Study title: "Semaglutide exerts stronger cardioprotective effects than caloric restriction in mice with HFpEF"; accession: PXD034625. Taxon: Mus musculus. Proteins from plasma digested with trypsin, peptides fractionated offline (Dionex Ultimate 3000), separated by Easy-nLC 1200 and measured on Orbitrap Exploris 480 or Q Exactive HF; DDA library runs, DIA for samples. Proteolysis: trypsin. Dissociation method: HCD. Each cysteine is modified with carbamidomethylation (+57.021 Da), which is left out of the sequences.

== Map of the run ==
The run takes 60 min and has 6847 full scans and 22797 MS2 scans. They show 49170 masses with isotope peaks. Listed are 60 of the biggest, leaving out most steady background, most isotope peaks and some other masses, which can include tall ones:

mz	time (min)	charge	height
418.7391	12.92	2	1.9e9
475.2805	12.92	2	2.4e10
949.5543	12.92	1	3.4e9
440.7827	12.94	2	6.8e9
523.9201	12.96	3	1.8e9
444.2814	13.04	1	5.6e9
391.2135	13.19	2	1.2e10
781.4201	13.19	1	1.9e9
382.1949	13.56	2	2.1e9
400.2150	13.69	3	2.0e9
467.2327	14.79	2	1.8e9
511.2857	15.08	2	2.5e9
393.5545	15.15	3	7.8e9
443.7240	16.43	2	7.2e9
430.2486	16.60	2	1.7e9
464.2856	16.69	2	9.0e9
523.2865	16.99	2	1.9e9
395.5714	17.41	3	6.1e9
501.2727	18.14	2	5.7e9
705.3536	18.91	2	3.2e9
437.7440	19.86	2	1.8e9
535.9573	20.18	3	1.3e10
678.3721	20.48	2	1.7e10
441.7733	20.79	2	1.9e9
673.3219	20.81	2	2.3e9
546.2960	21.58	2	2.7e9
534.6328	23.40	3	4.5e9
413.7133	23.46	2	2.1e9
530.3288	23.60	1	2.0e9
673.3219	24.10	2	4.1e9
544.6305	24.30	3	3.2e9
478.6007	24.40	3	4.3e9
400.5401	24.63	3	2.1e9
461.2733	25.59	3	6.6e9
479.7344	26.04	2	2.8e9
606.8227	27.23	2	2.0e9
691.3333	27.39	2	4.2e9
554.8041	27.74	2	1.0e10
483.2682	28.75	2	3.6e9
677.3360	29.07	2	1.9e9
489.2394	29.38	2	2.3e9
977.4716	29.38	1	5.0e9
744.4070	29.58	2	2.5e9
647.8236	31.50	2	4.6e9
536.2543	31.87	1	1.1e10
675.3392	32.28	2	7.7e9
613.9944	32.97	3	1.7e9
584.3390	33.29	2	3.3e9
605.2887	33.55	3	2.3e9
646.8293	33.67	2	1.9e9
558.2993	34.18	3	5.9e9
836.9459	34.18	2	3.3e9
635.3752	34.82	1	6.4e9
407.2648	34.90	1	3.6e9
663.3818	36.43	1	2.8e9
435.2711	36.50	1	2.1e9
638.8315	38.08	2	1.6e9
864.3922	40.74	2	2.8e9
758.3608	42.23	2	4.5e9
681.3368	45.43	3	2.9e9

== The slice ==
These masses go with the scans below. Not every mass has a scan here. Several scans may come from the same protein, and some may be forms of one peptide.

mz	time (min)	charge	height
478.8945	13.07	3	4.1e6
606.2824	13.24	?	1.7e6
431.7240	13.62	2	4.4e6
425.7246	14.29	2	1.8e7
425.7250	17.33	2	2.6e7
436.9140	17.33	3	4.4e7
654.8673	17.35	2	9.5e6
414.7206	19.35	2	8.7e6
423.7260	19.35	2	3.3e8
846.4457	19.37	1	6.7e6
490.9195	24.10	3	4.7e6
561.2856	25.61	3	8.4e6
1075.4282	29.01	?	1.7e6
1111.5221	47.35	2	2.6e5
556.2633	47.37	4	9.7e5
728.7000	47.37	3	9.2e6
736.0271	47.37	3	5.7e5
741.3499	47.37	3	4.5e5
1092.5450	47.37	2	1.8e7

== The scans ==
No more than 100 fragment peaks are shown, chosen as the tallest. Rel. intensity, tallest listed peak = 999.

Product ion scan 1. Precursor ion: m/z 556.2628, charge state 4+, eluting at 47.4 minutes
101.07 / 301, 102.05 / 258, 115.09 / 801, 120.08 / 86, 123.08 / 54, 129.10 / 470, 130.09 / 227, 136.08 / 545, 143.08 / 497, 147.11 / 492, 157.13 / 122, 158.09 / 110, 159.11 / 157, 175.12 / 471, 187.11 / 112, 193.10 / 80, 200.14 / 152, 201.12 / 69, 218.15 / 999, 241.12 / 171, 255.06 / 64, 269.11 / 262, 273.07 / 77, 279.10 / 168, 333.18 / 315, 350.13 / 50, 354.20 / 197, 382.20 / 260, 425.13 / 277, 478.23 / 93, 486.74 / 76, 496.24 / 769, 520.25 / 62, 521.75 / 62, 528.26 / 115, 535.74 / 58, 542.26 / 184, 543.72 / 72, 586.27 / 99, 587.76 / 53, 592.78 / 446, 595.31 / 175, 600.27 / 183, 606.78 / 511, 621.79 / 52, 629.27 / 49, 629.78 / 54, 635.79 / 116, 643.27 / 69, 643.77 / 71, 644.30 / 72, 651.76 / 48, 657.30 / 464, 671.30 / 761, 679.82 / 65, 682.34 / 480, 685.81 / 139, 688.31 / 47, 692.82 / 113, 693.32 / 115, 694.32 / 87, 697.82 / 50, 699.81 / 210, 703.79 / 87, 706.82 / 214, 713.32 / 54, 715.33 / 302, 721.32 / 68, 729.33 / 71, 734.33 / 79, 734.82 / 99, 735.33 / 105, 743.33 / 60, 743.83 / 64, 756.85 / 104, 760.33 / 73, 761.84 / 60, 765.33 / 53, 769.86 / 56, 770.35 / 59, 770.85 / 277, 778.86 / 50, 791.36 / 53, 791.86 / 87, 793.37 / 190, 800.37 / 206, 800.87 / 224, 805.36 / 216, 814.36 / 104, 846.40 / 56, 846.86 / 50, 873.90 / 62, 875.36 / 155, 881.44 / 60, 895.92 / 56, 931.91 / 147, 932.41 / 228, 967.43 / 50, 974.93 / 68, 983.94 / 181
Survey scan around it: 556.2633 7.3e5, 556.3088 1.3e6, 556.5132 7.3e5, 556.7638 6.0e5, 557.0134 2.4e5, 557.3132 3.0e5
Top hit: AALGYNILTQEEAQSVYDAK and a calcium ion in place of two protons (+37.947 Da), position not fixed by the fragments
Est. probability: 90%
Alternatives: none close
Protein: Complement component C8 alpha chain (C8a, Q8K182)
Peak identities:
101.07 → immonium Q
102.05 → immonium E
115.09 → a2
129.10 → y1-H2O
130.09 → y1-NH3
136.08 → immonium Y
143.08 → b2
147.11 → y1
200.14 → y2-H2O
201.12 → y2-NH3
218.15 → y2
333.18 → y3
350.13 → int YDA
478.23 → y4-H2O
496.24 → y4
595.31 → y5
682.34 → y6
703.79 → y12²⁺
760.33 → y13²⁺
793.37 → y7-NH3
873.90 → y15²⁺
881.44 → y8
974.93 → y17-H2O²⁺
983.94 → y17²⁺

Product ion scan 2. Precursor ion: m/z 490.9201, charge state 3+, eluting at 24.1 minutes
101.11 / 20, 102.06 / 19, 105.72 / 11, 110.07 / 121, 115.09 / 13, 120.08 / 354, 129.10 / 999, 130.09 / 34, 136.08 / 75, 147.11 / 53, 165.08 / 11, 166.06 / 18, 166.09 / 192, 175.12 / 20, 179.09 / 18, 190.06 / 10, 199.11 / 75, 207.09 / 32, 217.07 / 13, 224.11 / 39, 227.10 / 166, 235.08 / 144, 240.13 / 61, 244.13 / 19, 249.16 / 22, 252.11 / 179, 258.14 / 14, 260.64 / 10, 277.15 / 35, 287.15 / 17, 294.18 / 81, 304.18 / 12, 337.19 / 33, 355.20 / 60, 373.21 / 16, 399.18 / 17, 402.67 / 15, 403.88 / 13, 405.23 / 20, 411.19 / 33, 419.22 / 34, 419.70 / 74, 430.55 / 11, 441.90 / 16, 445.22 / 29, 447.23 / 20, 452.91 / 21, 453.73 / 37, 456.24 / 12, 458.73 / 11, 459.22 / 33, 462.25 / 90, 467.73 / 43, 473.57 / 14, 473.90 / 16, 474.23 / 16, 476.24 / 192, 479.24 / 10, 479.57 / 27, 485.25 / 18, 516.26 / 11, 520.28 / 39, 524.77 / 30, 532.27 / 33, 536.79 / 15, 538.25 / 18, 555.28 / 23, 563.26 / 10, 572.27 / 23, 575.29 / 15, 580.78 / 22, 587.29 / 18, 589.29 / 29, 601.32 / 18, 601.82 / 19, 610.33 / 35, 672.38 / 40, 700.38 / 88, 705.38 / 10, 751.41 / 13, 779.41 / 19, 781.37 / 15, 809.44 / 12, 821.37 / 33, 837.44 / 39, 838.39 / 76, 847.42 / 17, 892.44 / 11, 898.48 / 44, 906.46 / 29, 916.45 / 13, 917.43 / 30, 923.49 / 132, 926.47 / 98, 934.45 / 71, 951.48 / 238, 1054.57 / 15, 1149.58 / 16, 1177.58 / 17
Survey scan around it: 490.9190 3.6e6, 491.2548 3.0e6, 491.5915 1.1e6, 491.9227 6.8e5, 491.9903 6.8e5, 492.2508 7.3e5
Top hit: NHFRPEGLPEKF
Est. probability: 99%
Alternatives: none close
Protein: Serum amyloid A-4 protein (Saa4, P31532)
Peak identities:
101.11 → immonium K
102.06 → immonium E
110.07 → immonium H
120.08 → immonium F
166.09 → y1
199.11 → int PE-CO
224.11 → a2
227.10 → int PE
235.08 → b2-NH3
240.13 → int EK-H2O
252.11 → b2
258.14 → int EK
260.64 → y4²⁺
277.15 → y2-NH3
294.18 → y2
304.18 → int FR
337.19 → int PEK-H2O
355.20 → int PEK
399.18 → b3
411.19 → b7-NH3²⁺
419.70 → b7²⁺
452.91 → y11³⁺
467.73 → b8-NH3²⁺
476.24 → b8²⁺
485.25 → precursor-NH3³⁺
516.26 → b9-NH3²⁺
520.28 → y4
524.77 → b9²⁺
536.79 → y9²⁺
538.25 → b4-NH3
555.28 → b4
580.78 → b10-NH3²⁺
589.29 → b10²⁺
601.32 → y10-H2O²⁺
601.82 → y10-NH3²⁺
610.33 → y10²⁺
781.37 → b6
821.37 → b7-NH3
838.39 → b7
923.49 → a8
934.45 → b8-NH3
951.48 → b8
1054.57 → y9-H2O
1149.58 → a10
1177.58 → b10

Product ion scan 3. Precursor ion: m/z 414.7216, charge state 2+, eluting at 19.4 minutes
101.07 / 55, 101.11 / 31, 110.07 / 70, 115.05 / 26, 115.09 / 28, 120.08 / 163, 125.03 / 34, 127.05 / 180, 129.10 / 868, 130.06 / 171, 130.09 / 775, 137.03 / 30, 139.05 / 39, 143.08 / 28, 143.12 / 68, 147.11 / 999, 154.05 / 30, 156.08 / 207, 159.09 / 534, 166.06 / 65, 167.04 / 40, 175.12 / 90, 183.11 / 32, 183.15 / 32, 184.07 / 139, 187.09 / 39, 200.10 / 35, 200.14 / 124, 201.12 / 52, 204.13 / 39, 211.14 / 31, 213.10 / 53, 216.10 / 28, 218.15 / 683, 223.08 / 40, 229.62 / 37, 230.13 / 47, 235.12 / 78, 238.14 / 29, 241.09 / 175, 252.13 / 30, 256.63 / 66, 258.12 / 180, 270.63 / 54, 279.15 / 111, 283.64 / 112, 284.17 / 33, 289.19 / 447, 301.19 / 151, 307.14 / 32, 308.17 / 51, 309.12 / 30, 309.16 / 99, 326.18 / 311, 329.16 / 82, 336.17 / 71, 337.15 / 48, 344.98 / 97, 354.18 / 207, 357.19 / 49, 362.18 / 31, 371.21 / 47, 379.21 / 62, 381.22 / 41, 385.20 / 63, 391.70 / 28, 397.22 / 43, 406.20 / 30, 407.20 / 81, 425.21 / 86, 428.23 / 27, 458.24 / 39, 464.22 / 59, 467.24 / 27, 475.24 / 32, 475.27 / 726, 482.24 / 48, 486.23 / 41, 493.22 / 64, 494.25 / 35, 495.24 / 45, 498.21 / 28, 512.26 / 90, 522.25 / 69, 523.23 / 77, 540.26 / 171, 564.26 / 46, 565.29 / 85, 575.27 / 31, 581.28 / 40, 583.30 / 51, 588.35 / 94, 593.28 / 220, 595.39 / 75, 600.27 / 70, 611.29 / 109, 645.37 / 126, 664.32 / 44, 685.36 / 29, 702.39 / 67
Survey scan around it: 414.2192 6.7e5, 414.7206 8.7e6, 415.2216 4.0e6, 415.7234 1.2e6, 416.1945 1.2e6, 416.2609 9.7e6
Top hit: GS(-18.01)GGIWAAK
Est. probability: 90%
Alternatives: none close
Protein: Serum amyloid A-4 protein (Saa4, P31532)
Peak identities:
101.11 → immonium K
115.05 → int GG
115.09 → int AA-CO
127.05 → b2
129.10 → y1-H2O
130.09 → y1-NH3
143.08 → int AA
147.11 → y1
156.08 → a3
159.09 → immonium W
166.06 → b3-H2O
184.07 → b3
200.14 → y2-H2O
201.12 → y2-NH3
213.10 → a4
218.15 → y2
223.08 → b4-H2O
229.62 → y4-NH3²⁺
230.13 → int WA-CO
238.14 → y4²⁺
241.09 → b4
258.12 → int WA
289.19 → y3
326.18 → a5
329.16 → int WAA
336.17 → b5-H2O
354.18 → b5
357.19 → int GIW
371.21 → int IWA
406.20 → precursor-NH3²⁺
428.23 → int GIWA
458.24 → y4-NH3
475.27 → y4
512.26 → a6
522.25 → b6-H2O
540.26 → b6
583.30 → a7
588.35 → y5
593.28 → b7-H2O
611.29 → b7
645.37 → y6
664.32 → b8-H2O
685.36 → y7-NH3
702.39 → y7

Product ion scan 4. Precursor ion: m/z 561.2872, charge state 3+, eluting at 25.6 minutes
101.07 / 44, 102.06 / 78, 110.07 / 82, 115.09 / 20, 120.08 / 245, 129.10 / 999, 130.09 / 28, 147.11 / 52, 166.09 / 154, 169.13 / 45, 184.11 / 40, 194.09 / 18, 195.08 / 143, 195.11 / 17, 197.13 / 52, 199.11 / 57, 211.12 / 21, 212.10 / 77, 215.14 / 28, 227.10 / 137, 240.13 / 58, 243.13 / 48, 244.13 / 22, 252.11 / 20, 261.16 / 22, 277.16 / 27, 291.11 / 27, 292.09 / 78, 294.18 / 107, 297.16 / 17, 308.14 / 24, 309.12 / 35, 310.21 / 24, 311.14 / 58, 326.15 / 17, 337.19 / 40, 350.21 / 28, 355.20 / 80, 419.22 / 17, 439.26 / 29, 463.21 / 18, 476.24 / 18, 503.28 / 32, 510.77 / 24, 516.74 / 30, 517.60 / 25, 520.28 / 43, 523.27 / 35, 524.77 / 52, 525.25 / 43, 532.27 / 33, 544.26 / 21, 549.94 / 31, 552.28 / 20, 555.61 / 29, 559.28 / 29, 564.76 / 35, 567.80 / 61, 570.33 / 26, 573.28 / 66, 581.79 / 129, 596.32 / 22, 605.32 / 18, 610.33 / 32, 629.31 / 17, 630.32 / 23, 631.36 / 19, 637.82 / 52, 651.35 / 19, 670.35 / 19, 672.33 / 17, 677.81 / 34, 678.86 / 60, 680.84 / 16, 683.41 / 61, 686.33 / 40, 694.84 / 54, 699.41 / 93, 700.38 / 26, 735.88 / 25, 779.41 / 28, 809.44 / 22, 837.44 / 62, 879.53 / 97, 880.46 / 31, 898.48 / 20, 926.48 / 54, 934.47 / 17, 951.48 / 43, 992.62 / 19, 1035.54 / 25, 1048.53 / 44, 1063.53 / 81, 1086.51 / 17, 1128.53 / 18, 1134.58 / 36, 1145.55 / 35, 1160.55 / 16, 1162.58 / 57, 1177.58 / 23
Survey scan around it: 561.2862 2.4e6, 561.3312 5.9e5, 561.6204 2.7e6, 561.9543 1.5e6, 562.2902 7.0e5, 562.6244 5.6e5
Against scan 2, the neutral mass is about 211.10 Da heavier. Recurring here: scan 2's y1, y2, y4 and y10²⁺. Shifted by that mass, divided by the ion's charge: that scan's b2 to 463.21 (b4 here), b7²⁺ to 525.25 (b9²⁺ here), b8 to 1162.58 (b10 here), b8²⁺ to 581.79 (b10²⁺ here), b9²⁺ to 630.32 (b11²⁺ here).
Top hit: NPNHFRPEGLPEKF
Est. probability: 99%
Alternatives: none close
Protein: Serum amyloid A-4 protein (Saa4, P31532)
Peak identities:
102.06 → immonium E
110.07 → immonium H
120.08 → immonium F
166.09 → y1
184.11 → a2
194.09 → b2-H2O
195.08 → b2-NH3
212.10 → b2
277.16 → y2-NH3
294.18 → y2
308.14 → b3-H2O
309.12 → b3-NH3
326.15 → b3
337.19 → int PEK-H2O
355.20 → int PEK
463.21 → b4
516.74 → b9-NH3²⁺
520.28 → y4
523.27 → y13³⁺
525.25 → b9²⁺
555.61 → precursor-NH3³⁺
573.28 → b10-NH3²⁺
581.79 → b10²⁺
610.33 → y10²⁺
630.32 → b11²⁺
670.35 → y11-NH3²⁺
678.86 → y11²⁺
686.33 → b12-NH3²⁺
694.84 → b12²⁺
735.88 → y12²⁺
1134.58 → a10
1145.55 → b10-NH3
1162.58 → b10

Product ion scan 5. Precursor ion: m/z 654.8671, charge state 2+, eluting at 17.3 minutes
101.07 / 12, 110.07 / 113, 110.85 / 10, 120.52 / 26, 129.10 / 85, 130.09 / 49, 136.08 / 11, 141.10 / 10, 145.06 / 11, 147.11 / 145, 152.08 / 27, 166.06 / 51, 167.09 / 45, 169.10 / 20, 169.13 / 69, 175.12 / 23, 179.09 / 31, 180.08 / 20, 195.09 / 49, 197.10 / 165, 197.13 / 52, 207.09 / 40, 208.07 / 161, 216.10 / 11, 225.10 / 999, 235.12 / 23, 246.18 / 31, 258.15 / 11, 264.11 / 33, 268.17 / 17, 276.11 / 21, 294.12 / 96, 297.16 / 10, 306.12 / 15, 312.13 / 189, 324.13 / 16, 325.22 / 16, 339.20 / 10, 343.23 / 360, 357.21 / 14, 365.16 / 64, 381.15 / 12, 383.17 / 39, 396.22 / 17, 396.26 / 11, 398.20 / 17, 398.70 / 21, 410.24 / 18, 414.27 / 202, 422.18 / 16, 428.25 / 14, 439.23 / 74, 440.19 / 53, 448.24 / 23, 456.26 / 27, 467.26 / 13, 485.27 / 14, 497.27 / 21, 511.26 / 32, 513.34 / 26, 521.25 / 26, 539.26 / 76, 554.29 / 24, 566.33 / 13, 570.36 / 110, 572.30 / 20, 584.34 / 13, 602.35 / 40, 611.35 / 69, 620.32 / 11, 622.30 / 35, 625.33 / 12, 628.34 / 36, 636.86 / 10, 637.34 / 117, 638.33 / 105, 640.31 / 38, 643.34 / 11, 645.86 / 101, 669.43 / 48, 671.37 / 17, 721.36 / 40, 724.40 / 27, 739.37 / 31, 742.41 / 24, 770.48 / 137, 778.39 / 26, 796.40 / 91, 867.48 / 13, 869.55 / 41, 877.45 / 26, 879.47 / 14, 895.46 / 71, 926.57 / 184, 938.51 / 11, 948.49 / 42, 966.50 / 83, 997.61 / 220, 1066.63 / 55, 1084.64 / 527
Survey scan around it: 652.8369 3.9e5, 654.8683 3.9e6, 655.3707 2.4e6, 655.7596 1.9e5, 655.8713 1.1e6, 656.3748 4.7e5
Top hit: SHSAGVTVGVAPVK
Est. probability: 99%
Alternatives: none close
Protein: Complement component C8 alpha chain (C8a, Q8K182)
Peak identities:
110.07 → immonium H
129.10 → y1-H2O
130.09 → y1-NH3
141.10 → int AP-CO
147.11 → y1
169.10 → int AP
169.13 → int PV-CO
197.10 → a2
197.13 → int PV
207.09 → b2-H2O
216.10 → int SAG
225.10 → b2
246.18 → y2
258.15 → int GVT
268.17 → int VAP
294.12 → b3-H2O
312.13 → b3
325.22 → y3-H2O
343.23 → y3
357.21 → int GVTV
365.16 → b4-H2O
383.17 → b4
396.26 → y4-H2O
398.70 → b9²⁺
414.27 → y4
422.18 → b5-H2O
439.23 → b10-H2O²⁺
440.19 → b5
448.24 → b10²⁺
511.26 → a6
513.34 → y5
521.25 → b6-H2O
539.26 → b6
570.36 → y6
602.35 → y13-H2O²⁺
611.35 → y13²⁺
622.30 → b7-H2O
640.31 → b7
645.86 → precursor-H2O²⁺
669.43 → y7
721.36 → b8-H2O
739.37 → b8
770.48 → y8
778.39 → b9-H2O
796.40 → b9
869.55 → y9
877.45 → b10-H2O
895.46 → b10
926.57 → y10
938.51 → a11
948.49 → b11-H2O
966.50 → b11
997.61 → y11
1066.63 → y12-H2O
1084.64 → y12

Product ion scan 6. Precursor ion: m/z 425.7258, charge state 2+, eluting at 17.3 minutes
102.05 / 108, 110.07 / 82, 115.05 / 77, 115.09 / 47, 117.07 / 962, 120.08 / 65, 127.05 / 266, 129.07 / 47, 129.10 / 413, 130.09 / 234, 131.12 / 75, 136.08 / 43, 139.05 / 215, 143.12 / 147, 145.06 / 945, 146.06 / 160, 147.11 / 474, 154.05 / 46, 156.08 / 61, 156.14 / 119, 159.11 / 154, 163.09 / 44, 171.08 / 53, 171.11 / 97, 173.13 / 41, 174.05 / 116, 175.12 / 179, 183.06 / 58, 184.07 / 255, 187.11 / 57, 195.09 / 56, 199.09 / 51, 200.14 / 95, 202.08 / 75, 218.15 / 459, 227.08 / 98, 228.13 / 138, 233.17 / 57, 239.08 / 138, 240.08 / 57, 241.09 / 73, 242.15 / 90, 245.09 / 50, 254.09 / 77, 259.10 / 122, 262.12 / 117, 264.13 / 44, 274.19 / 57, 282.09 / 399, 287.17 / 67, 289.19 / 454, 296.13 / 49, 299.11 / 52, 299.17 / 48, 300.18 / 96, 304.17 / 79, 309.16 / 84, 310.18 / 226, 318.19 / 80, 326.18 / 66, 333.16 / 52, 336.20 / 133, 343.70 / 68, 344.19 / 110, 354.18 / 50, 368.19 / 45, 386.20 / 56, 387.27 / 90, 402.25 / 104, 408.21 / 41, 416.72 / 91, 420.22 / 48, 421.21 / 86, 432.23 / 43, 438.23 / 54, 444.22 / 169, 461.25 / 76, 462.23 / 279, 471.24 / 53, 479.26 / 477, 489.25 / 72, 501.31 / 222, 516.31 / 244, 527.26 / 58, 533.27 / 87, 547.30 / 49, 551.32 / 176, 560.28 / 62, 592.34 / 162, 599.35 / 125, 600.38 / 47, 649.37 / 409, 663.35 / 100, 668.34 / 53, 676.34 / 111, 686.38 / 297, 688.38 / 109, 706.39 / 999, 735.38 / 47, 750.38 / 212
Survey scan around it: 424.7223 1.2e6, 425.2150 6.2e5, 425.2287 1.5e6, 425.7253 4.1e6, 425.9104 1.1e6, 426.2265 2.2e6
Against scan 3, this peptide measures about 22.01 Da heavier. The peaks in common include that scan's y1, y2 and y3.
Top hit: GSGGIW(+3.99)AAK
Est. probability: 90%
Alternatives: none close
Protein: Serum amyloid A-4 protein (Saa4, P31532)
Peak identities:
115.05 → int GG
117.07 → a2
127.05 → b2-H2O
129.10 → y1-H2O
130.09 → y1-NH3
143.12 → int GI-CO
145.06 → b2
147.11 → y1
171.11 → int GI
184.07 → b3-H2O
200.14 → y2-H2O
202.08 → b3
218.15 → y2
228.13 → int GGI
241.09 → b4-H2O
259.10 → b4
262.12 → int W(+3.99)A
289.19 → y3
304.17 → int IW(+3.99)
333.16 → int W(+3.99)AA
354.18 → b5-H2O
416.72 → precursor-H2O²⁺
432.23 → int GIW(+3.99)A
461.25 → y4-H2O
462.23 → y4-NH3
479.26 → y4
592.34 → y5
649.37 → y6
706.39 → y7

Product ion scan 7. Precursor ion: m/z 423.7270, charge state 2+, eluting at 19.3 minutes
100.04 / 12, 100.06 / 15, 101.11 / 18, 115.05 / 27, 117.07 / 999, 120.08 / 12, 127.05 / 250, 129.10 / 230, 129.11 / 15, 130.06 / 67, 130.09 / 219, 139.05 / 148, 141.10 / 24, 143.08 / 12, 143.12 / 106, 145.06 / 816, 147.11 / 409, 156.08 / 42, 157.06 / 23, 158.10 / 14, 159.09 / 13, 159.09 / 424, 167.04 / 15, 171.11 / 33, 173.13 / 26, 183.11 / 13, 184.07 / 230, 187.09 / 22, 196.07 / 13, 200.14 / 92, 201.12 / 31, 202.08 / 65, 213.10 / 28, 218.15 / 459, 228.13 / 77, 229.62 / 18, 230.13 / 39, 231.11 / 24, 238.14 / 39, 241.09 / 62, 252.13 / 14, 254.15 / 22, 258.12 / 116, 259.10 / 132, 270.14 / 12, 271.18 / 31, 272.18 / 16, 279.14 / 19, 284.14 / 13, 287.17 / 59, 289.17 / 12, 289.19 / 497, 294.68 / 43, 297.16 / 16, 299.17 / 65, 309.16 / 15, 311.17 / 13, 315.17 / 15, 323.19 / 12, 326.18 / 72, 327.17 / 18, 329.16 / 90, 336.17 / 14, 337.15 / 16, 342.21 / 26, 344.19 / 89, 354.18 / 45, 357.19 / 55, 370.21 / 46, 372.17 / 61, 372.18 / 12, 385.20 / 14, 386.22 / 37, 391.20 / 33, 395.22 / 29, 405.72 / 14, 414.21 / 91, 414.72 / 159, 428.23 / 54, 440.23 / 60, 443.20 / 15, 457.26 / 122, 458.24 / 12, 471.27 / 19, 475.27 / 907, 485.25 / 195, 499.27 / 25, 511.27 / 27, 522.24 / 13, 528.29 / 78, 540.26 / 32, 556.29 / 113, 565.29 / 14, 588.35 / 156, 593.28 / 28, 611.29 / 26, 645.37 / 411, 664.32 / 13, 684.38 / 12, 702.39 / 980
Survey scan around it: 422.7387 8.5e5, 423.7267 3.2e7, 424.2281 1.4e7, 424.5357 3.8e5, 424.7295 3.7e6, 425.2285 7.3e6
Relative to scan 6, the neutral mass is about 4.00 Da lighter. Recurring here: scan 6's b2, b3, b4, y1, y2 and y3. Moved by the same mass: scan 6's y4 to 475.27, y5 to 588.35, y6 to 645.37, y7 to 702.39.
Top hit: GSGGIWAAK
Est. probability: 99%
Alternatives: none close
Protein: Serum amyloid A-4 protein (Saa4, P31532)
Peak identities:
101.11 → immonium K
115.05 → int GG
117.07 → a2
127.05 → b2-H2O
129.10 → y1-H2O
130.09 → y1-NH3
143.08 → int AA
143.12 → int GI-CO
145.06 → b2
147.11 → y1
159.09 → immonium W
171.11 → int GI
184.07 → b3-H2O
200.14 → y2-H2O
201.12 → y2-NH3
202.08 → b3
218.15 → y2
228.13 → int GGI
229.62 → y4-NH3²⁺
230.13 → int WA-CO
231.11 → a4
238.14 → y4²⁺
241.09 → b4-H2O
258.12 → int WA
259.10 → b4
271.18 → y3-H2O
289.19 → y3
294.68 → y5²⁺
315.17 → int SGGI
323.19 → y6²⁺
329.16 → int WAA
344.19 → a5
354.18 → b5-H2O
357.19 → int GIW
372.18 → b5
395.22 → y8²⁺
414.21 → int GGIW
414.72 → precursor-H2O²⁺
428.23 → int GIWA
457.26 → y4-H2O
458.24 → y4-NH3
475.27 → y4
540.26 → b6-H2O
588.35 → y5
611.29 → b7-H2O
645.37 → y6
702.39 → y7

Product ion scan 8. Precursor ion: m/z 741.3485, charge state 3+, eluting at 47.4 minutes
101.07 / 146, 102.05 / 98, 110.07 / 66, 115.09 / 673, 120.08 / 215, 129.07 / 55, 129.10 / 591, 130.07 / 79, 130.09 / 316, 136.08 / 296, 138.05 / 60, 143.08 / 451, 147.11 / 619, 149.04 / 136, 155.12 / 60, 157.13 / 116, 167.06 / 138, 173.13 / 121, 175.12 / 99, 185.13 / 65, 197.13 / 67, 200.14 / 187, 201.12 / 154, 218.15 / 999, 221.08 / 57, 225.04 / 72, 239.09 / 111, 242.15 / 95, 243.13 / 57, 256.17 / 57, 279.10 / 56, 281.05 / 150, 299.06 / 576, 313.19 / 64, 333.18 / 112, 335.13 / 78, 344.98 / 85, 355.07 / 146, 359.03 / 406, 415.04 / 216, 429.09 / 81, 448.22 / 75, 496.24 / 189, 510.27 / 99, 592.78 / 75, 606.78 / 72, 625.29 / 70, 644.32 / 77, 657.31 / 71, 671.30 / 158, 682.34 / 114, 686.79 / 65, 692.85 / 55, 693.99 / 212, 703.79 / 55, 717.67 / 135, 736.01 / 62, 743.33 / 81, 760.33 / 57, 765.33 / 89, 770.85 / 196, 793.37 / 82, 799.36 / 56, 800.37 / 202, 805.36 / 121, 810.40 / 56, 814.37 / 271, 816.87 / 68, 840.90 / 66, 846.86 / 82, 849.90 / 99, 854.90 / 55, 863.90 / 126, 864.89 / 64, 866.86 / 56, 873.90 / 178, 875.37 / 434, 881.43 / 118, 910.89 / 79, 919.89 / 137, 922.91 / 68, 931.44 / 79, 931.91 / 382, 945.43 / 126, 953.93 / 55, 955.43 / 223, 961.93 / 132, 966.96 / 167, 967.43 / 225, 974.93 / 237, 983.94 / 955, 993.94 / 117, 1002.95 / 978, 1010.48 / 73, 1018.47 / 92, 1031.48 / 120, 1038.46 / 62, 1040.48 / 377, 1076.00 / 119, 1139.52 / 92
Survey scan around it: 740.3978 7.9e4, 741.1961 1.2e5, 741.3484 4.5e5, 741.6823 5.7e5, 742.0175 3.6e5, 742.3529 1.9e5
Same neutral mass as scan 1, in a different charge state and at about the same time. Recurring here: that scan's y3, y4, y6, y8, y12²⁺, y13²⁺, y15²⁺ and y17²⁺.
Top hit: AALGYNILTQEEAQSVYDAK with a calcium ion in place of two protons (+37.947 Da); the site is not settled
Est. probability: 90%
Alternatives: none close
Protein: Complement component C8 alpha chain (C8a, Q8K182)
Peak identities:
101.07 → immonium Q
102.05 → immonium E
115.09 → a2
129.10 → y1-H2O
130.09 → y1-NH3
136.08 → immonium Y
143.08 → b2
147.11 → y1
200.14 → y2-H2O
201.12 → y2-NH3
218.15 → y2
242.15 → int ALG
256.17 → b3
313.19 → b4
333.18 → y3
335.13 → int GYN
448.22 → int LGYN
496.24 → y4
682.34 → y6
693.99 → y18³⁺
703.79 → y12²⁺
717.67 → y19³⁺
760.33 → y13²⁺
793.37 → y7-NH3
810.40 → y7
816.87 → y14²⁺
864.89 → y15-H2O²⁺
873.90 → y15²⁺
881.43 → y8
955.43 → y16²⁺
974.93 → y17-H2O²⁺
983.94 → y17²⁺
1010.48 → y9
1031.48 → y18-H2O²⁺
1040.48 → y18²⁺
1076.00 → y19²⁺

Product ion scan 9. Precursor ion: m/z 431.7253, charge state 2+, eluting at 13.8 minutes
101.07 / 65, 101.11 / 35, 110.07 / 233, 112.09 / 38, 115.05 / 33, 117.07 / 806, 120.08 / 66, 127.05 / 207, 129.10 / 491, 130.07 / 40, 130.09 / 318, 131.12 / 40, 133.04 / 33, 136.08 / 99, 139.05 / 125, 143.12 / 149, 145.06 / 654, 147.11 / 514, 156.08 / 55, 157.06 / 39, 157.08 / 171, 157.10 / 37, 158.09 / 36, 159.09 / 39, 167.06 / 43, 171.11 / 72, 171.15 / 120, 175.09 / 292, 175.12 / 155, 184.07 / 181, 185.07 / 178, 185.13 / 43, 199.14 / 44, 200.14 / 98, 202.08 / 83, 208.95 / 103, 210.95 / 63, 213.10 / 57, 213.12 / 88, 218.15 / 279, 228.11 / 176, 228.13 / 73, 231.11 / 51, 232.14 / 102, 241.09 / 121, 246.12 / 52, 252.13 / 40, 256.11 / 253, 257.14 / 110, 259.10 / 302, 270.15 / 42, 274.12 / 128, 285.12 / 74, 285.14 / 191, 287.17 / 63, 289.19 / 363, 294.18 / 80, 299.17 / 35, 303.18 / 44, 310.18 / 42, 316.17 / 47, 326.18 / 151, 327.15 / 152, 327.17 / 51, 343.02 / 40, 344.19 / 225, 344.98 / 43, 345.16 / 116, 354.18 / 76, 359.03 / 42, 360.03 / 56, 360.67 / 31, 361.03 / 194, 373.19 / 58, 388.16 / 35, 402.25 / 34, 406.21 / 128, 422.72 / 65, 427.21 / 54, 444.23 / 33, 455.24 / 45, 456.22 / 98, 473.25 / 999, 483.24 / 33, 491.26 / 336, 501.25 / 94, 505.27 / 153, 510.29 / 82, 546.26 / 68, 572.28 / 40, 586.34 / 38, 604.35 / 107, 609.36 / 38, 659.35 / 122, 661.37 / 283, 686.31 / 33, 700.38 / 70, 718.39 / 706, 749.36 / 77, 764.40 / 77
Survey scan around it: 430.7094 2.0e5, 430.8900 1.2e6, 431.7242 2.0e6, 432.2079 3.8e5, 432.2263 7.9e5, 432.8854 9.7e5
Relative to scan 7, this peptide measures about 16.00 Da heavier. Recurring here: scan 7's b2, b3, b4, y1, y2 and y3. Moved by the same mass: scan 7's y4 to 491.26, y5 to 604.35, y6 to 661.37, y7 to 718.39.
Top hit: GSGGIW(+15.99)AAK
Est. probability: 90%
Alternatives: none close
Protein: Serum amyloid A-4 protein (Saa4, P31532)
Peak identities:
101.11 → immonium K
117.07 → a2
127.05 → b2-H2O
129.10 → y1-H2O
130.09 → y1-NH3
145.06 → b2
147.11 → y1
159.09 → immonium W
184.07 → b3-H2O
200.14 → y2-H2O
202.08 → b3
218.15 → y2
228.13 → int GGI
231.11 → a4
241.09 → b4-H2O
259.10 → b4
289.19 → y3
345.16 → int W(+15.99)AA
354.18 → b5-H2O
373.19 → int GIW(+15.99)
422.72 → precursor-H2O²⁺
444.23 → int GIW(+15.99)A
473.25 → y4-H2O
491.26 → y4
604.35 → y5
661.37 → y6
718.39 → y7

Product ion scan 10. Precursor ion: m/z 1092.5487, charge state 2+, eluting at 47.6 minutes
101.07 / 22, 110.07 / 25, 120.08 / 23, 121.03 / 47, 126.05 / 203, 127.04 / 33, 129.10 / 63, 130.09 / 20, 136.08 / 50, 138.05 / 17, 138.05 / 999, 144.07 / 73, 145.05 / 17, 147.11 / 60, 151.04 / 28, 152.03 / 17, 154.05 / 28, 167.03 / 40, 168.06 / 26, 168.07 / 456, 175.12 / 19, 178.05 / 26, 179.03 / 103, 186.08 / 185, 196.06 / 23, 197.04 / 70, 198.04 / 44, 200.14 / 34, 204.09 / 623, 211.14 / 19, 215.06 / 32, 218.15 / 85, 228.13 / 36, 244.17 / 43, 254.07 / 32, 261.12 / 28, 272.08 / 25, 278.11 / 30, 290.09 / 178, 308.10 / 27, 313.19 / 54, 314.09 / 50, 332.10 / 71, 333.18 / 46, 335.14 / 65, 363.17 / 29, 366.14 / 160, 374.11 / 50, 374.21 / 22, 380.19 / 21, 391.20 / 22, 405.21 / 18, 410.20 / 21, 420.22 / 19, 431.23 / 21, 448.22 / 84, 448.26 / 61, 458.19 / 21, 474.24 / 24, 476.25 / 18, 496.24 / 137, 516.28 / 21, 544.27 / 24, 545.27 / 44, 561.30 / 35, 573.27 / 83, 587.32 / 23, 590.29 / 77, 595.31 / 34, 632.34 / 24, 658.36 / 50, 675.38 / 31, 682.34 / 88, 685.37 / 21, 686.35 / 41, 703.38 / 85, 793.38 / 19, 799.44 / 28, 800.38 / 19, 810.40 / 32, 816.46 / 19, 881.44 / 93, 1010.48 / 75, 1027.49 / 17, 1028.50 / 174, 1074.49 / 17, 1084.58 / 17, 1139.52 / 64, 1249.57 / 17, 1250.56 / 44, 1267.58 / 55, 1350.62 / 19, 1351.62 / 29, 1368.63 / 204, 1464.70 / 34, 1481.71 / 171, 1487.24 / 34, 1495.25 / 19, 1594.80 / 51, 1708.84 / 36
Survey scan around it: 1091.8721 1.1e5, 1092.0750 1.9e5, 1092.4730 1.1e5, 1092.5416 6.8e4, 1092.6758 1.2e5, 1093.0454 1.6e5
Compared with scan 1, the neutral mass is about 37.94 Da lighter. Shared peaks include that scan's y1, y2, y3, y4, y5, y6 and y8.
Top hit: AALGYNILTQEEAQSVYDAK
Est. probability: 99%
Alternatives: none close
Protein: Complement component C8 alpha chain (C8a, Q8K182)
Peak identities:
101.07 → immonium Q
129.10 → y1-H2O
130.09 → y1-NH3
136.08 → immonium Y
147.11 → y1
200.14 → y2-H2O
218.15 → y2
313.19 → b4
333.18 → y3
335.14 → int GYN
391.20 → int YNI
405.21 → int ALGY
448.22 → int LGYN
448.26 → a5
458.19 → int QEEA
476.25 → b5
496.24 → y4
573.27 → b6-NH3
590.29 → b6
595.31 → y5
675.38 → a7
682.34 → y6
685.37 → b7-H2O
686.35 → b7-NH3
703.38 → b7
793.38 → y7-NH3
799.44 → b8-NH3
810.40 → y7
816.46 → b8
881.44 → y8
1010.48 → y9
1139.52 → y10
1249.57 → y11-H2O
1250.56 → y11-NH3
1267.58 → y11
1350.62 → y12-H2O
1351.62 → y12-H2O M+1
1368.63 → y12
1481.71 → y13
1594.80 → y14
1708.84 → y15

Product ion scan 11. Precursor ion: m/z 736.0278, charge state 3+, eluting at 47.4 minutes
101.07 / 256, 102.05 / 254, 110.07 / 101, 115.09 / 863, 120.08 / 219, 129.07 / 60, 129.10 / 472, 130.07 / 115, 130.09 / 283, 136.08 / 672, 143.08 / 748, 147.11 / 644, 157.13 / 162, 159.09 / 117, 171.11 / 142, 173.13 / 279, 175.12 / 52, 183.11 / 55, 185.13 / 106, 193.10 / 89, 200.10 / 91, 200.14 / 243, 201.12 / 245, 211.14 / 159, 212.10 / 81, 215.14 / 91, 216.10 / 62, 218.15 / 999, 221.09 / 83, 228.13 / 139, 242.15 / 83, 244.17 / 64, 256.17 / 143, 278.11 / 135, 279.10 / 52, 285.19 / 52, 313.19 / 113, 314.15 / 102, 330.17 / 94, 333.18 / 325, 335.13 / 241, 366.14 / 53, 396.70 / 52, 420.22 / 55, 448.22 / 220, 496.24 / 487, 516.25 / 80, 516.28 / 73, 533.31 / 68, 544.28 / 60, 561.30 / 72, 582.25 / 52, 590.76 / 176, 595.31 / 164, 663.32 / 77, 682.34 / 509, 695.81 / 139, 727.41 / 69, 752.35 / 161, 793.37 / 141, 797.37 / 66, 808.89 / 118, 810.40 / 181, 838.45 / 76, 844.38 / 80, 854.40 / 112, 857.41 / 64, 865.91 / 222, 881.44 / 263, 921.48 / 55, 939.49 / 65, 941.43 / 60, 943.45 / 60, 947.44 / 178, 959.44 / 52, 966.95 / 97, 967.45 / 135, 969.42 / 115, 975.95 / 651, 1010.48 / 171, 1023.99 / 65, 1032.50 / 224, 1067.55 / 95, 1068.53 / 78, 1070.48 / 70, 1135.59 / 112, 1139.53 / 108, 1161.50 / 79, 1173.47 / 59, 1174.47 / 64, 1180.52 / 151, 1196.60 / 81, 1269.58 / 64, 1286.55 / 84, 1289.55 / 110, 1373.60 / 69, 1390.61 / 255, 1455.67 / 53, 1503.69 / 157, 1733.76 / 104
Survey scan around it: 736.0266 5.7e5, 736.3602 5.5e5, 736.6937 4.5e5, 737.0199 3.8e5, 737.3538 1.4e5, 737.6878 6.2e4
Against scan 10, the neutral mass is about 21.98 Da heavier. The peaks in common include that scan's y2, y3, y4, y5, y6, y7, y8 and y9. Moved by the same mass: that scan's y10 to 1161.50, y11 to 1289.55, y12 to 1390.61, y13 to 1503.69.
Top hit: AALGYNILTQEEAQSVYDAK with a sodium ion in place of a proton (+21.982 Da); the site is not settled
Est. probability: 90%
Alternatives: none close
Protein: Complement component C8 alpha chain (C8a, Q8K182)
Peak identities:
101.07 → immonium Q
102.05 → immonium E
115.09 → a2
129.10 → y1-H2O
130.09 → y1-NH3
136.08 → immonium Y
143.08 → b2
147.11 → y1
157.13 → int AL-CO
171.11 → int LG
185.13 → int AL
193.10 → int GY-CO
200.10 → int AQ
200.14 → y2-H2O
201.12 → y2-NH3
215.14 → int LT
216.10 → int QS
218.15 → y2
221.09 → int GY
228.13 → int NI
242.15 → int ALG
256.17 → b3
278.11 → int YN
279.10 → int YD
285.19 → a4
313.19 → b4
333.18 → y3
335.13 → int GYN
396.70 → y7-H2O²⁺
448.22 → int LGYN
496.24 → y4
595.31 → y5
682.34 → y6
695.81 → y12²⁺
752.35 → y13²⁺
793.37 → y7-NH3
808.89 → y14²⁺
810.40 → y7
857.41 → y15-NH3²⁺
865.91 → y15²⁺
881.44 → y8
947.44 → y16²⁺
966.95 → y17-H2O²⁺
967.45 → y17-NH3²⁺
975.95 → y17²⁺
1010.48 → y9
1023.99 → y18-NH3²⁺
1032.50 → y18²⁺
1161.50 → y10
1196.60 → b11
1289.55 → y11
1390.61 → y12
1503.69 → y13

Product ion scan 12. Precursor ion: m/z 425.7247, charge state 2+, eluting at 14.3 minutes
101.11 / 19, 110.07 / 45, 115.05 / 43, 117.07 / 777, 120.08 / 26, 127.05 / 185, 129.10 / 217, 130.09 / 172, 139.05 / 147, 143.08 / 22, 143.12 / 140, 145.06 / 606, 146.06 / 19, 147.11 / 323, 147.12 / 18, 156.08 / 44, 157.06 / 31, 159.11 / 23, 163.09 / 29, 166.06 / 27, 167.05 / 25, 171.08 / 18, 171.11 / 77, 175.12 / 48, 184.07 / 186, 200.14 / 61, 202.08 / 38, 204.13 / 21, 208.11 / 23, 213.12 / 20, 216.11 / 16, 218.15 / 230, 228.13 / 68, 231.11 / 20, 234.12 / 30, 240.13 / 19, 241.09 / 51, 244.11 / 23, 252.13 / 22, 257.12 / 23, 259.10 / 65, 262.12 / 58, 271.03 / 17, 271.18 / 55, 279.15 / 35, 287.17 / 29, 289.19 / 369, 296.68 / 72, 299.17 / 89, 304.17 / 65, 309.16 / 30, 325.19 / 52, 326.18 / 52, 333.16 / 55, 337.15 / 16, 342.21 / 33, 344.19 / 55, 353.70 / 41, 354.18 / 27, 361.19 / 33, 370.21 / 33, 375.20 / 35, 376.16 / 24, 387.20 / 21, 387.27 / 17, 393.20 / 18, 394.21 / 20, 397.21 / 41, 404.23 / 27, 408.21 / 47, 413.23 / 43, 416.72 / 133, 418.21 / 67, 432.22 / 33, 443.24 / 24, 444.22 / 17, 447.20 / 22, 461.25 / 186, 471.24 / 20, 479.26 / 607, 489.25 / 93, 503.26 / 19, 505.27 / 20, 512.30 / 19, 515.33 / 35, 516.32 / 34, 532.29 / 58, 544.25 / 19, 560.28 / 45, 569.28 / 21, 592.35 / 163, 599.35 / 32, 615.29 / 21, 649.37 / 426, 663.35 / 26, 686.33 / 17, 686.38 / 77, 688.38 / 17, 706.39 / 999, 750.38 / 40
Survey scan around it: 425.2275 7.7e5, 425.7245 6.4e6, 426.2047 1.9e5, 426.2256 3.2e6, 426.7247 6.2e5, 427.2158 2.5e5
Same precursor as scan 6, but 3 min earlier. Shared peaks include that scan's b4, y1, y2, y3, y4, y5, y6 and y7.
Top hit: GSGGIW(+3.99)AAK
Est. probability: 90%
Alternatives: none close
Protein: Serum amyloid A-4 protein (Saa4, P31532)
Peak identities:
101.11 → immonium K
115.05 → int GG
117.07 → a2
127.05 → b2-H2O
129.10 → y1-H2O
130.09 → y1-NH3
143.08 → int AA
143.12 → int GI-CO
145.06 → b2
147.11 → y1
171.11 → int GI
184.07 → b3-H2O
200.14 → y2-H2O
202.08 → b3
218.15 → y2
228.13 → int GGI
231.11 → a4
234.12 → int W(+3.99)A-CO
240.13 → y4²⁺
241.09 → b4-H2O
259.10 → b4
262.12 → int W(+3.99)A
271.18 → y3-H2O
289.19 → y3
296.68 → y5²⁺
304.17 → int IW(+3.99)
325.19 → y6²⁺
333.16 → int W(+3.99)AA
353.70 → y7²⁺
354.18 → b5-H2O
361.19 → int GIW(+3.99)
375.20 → int IW(+3.99)A
397.21 → y8²⁺
416.72 → precursor-H2O²⁺
418.21 → int GGIW(+3.99)
432.22 → int GIW(+3.99)A
461.25 → y4-H2O
479.26 → y4
544.25 → b6-H2O
592.35 → y5
615.29 → b7-H2O
649.37 → y6
686.33 → b8-H2O
706.39 → y7

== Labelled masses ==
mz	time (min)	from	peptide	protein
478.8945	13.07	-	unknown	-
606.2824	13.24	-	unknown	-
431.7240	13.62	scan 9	GSGGIW(+15.99)AAK	Saa4
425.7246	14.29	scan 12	GSGGIW(+3.99)AAK	Saa4
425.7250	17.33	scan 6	GSGGIW(+3.99)AAK	Saa4
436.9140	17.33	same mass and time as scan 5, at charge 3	SHSAGVTVGVAPVK	C8a
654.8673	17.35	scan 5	SHSAGVTVGVAPVK	C8a
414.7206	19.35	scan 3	GS(-18.01)GGIWAAK	Saa4
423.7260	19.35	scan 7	GSGGIWAAK	Saa4
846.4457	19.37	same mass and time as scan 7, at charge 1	GSGGIWAAK	Saa4
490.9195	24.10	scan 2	NHFRPEGLPEKF	Saa4
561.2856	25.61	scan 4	NPNHFRPEGLPEKF	Saa4
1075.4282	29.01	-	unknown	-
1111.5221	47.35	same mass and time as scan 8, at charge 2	AALGYNILTQEEAQSVYDAK, carrying a calcium ion in place of two protons (+37.947 Da) at an undetermined site	C8a
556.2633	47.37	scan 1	AALGYNILTQEEAQSVYDAK and a calcium ion in place of two protons (+37.947 Da), position not fixed by the fragments	C8a
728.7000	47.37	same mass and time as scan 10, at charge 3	AALGYNILTQEEAQSVYDAK	C8a
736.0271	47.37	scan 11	AALGYNILTQEEAQSVYDAK plus a sodium ion in place of a proton (+21.982 Da), site not determined	C8a
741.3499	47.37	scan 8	AALGYNILTQEEAQSVYDAK and a calcium ion in place of two protons (+37.947 Da), position not fixed by the fragments	C8a
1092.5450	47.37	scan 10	AALGYNILTQEEAQSVYDAK	C8a

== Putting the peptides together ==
- Scans 1, 5, 8, 10 and 11: 2 peptides of Complement component C8 alpha chain (C8a, Q8K182). These scans cover residues 152-171 and 245-258 of its 587 residues.
- Scans 2, 3, 4, 6, 7, 9 and 12: 3 peptides of Serum amyloid A-4 protein (Saa4, P31532). These scans cover residues 66-74 and 117-130 of its 130 residues.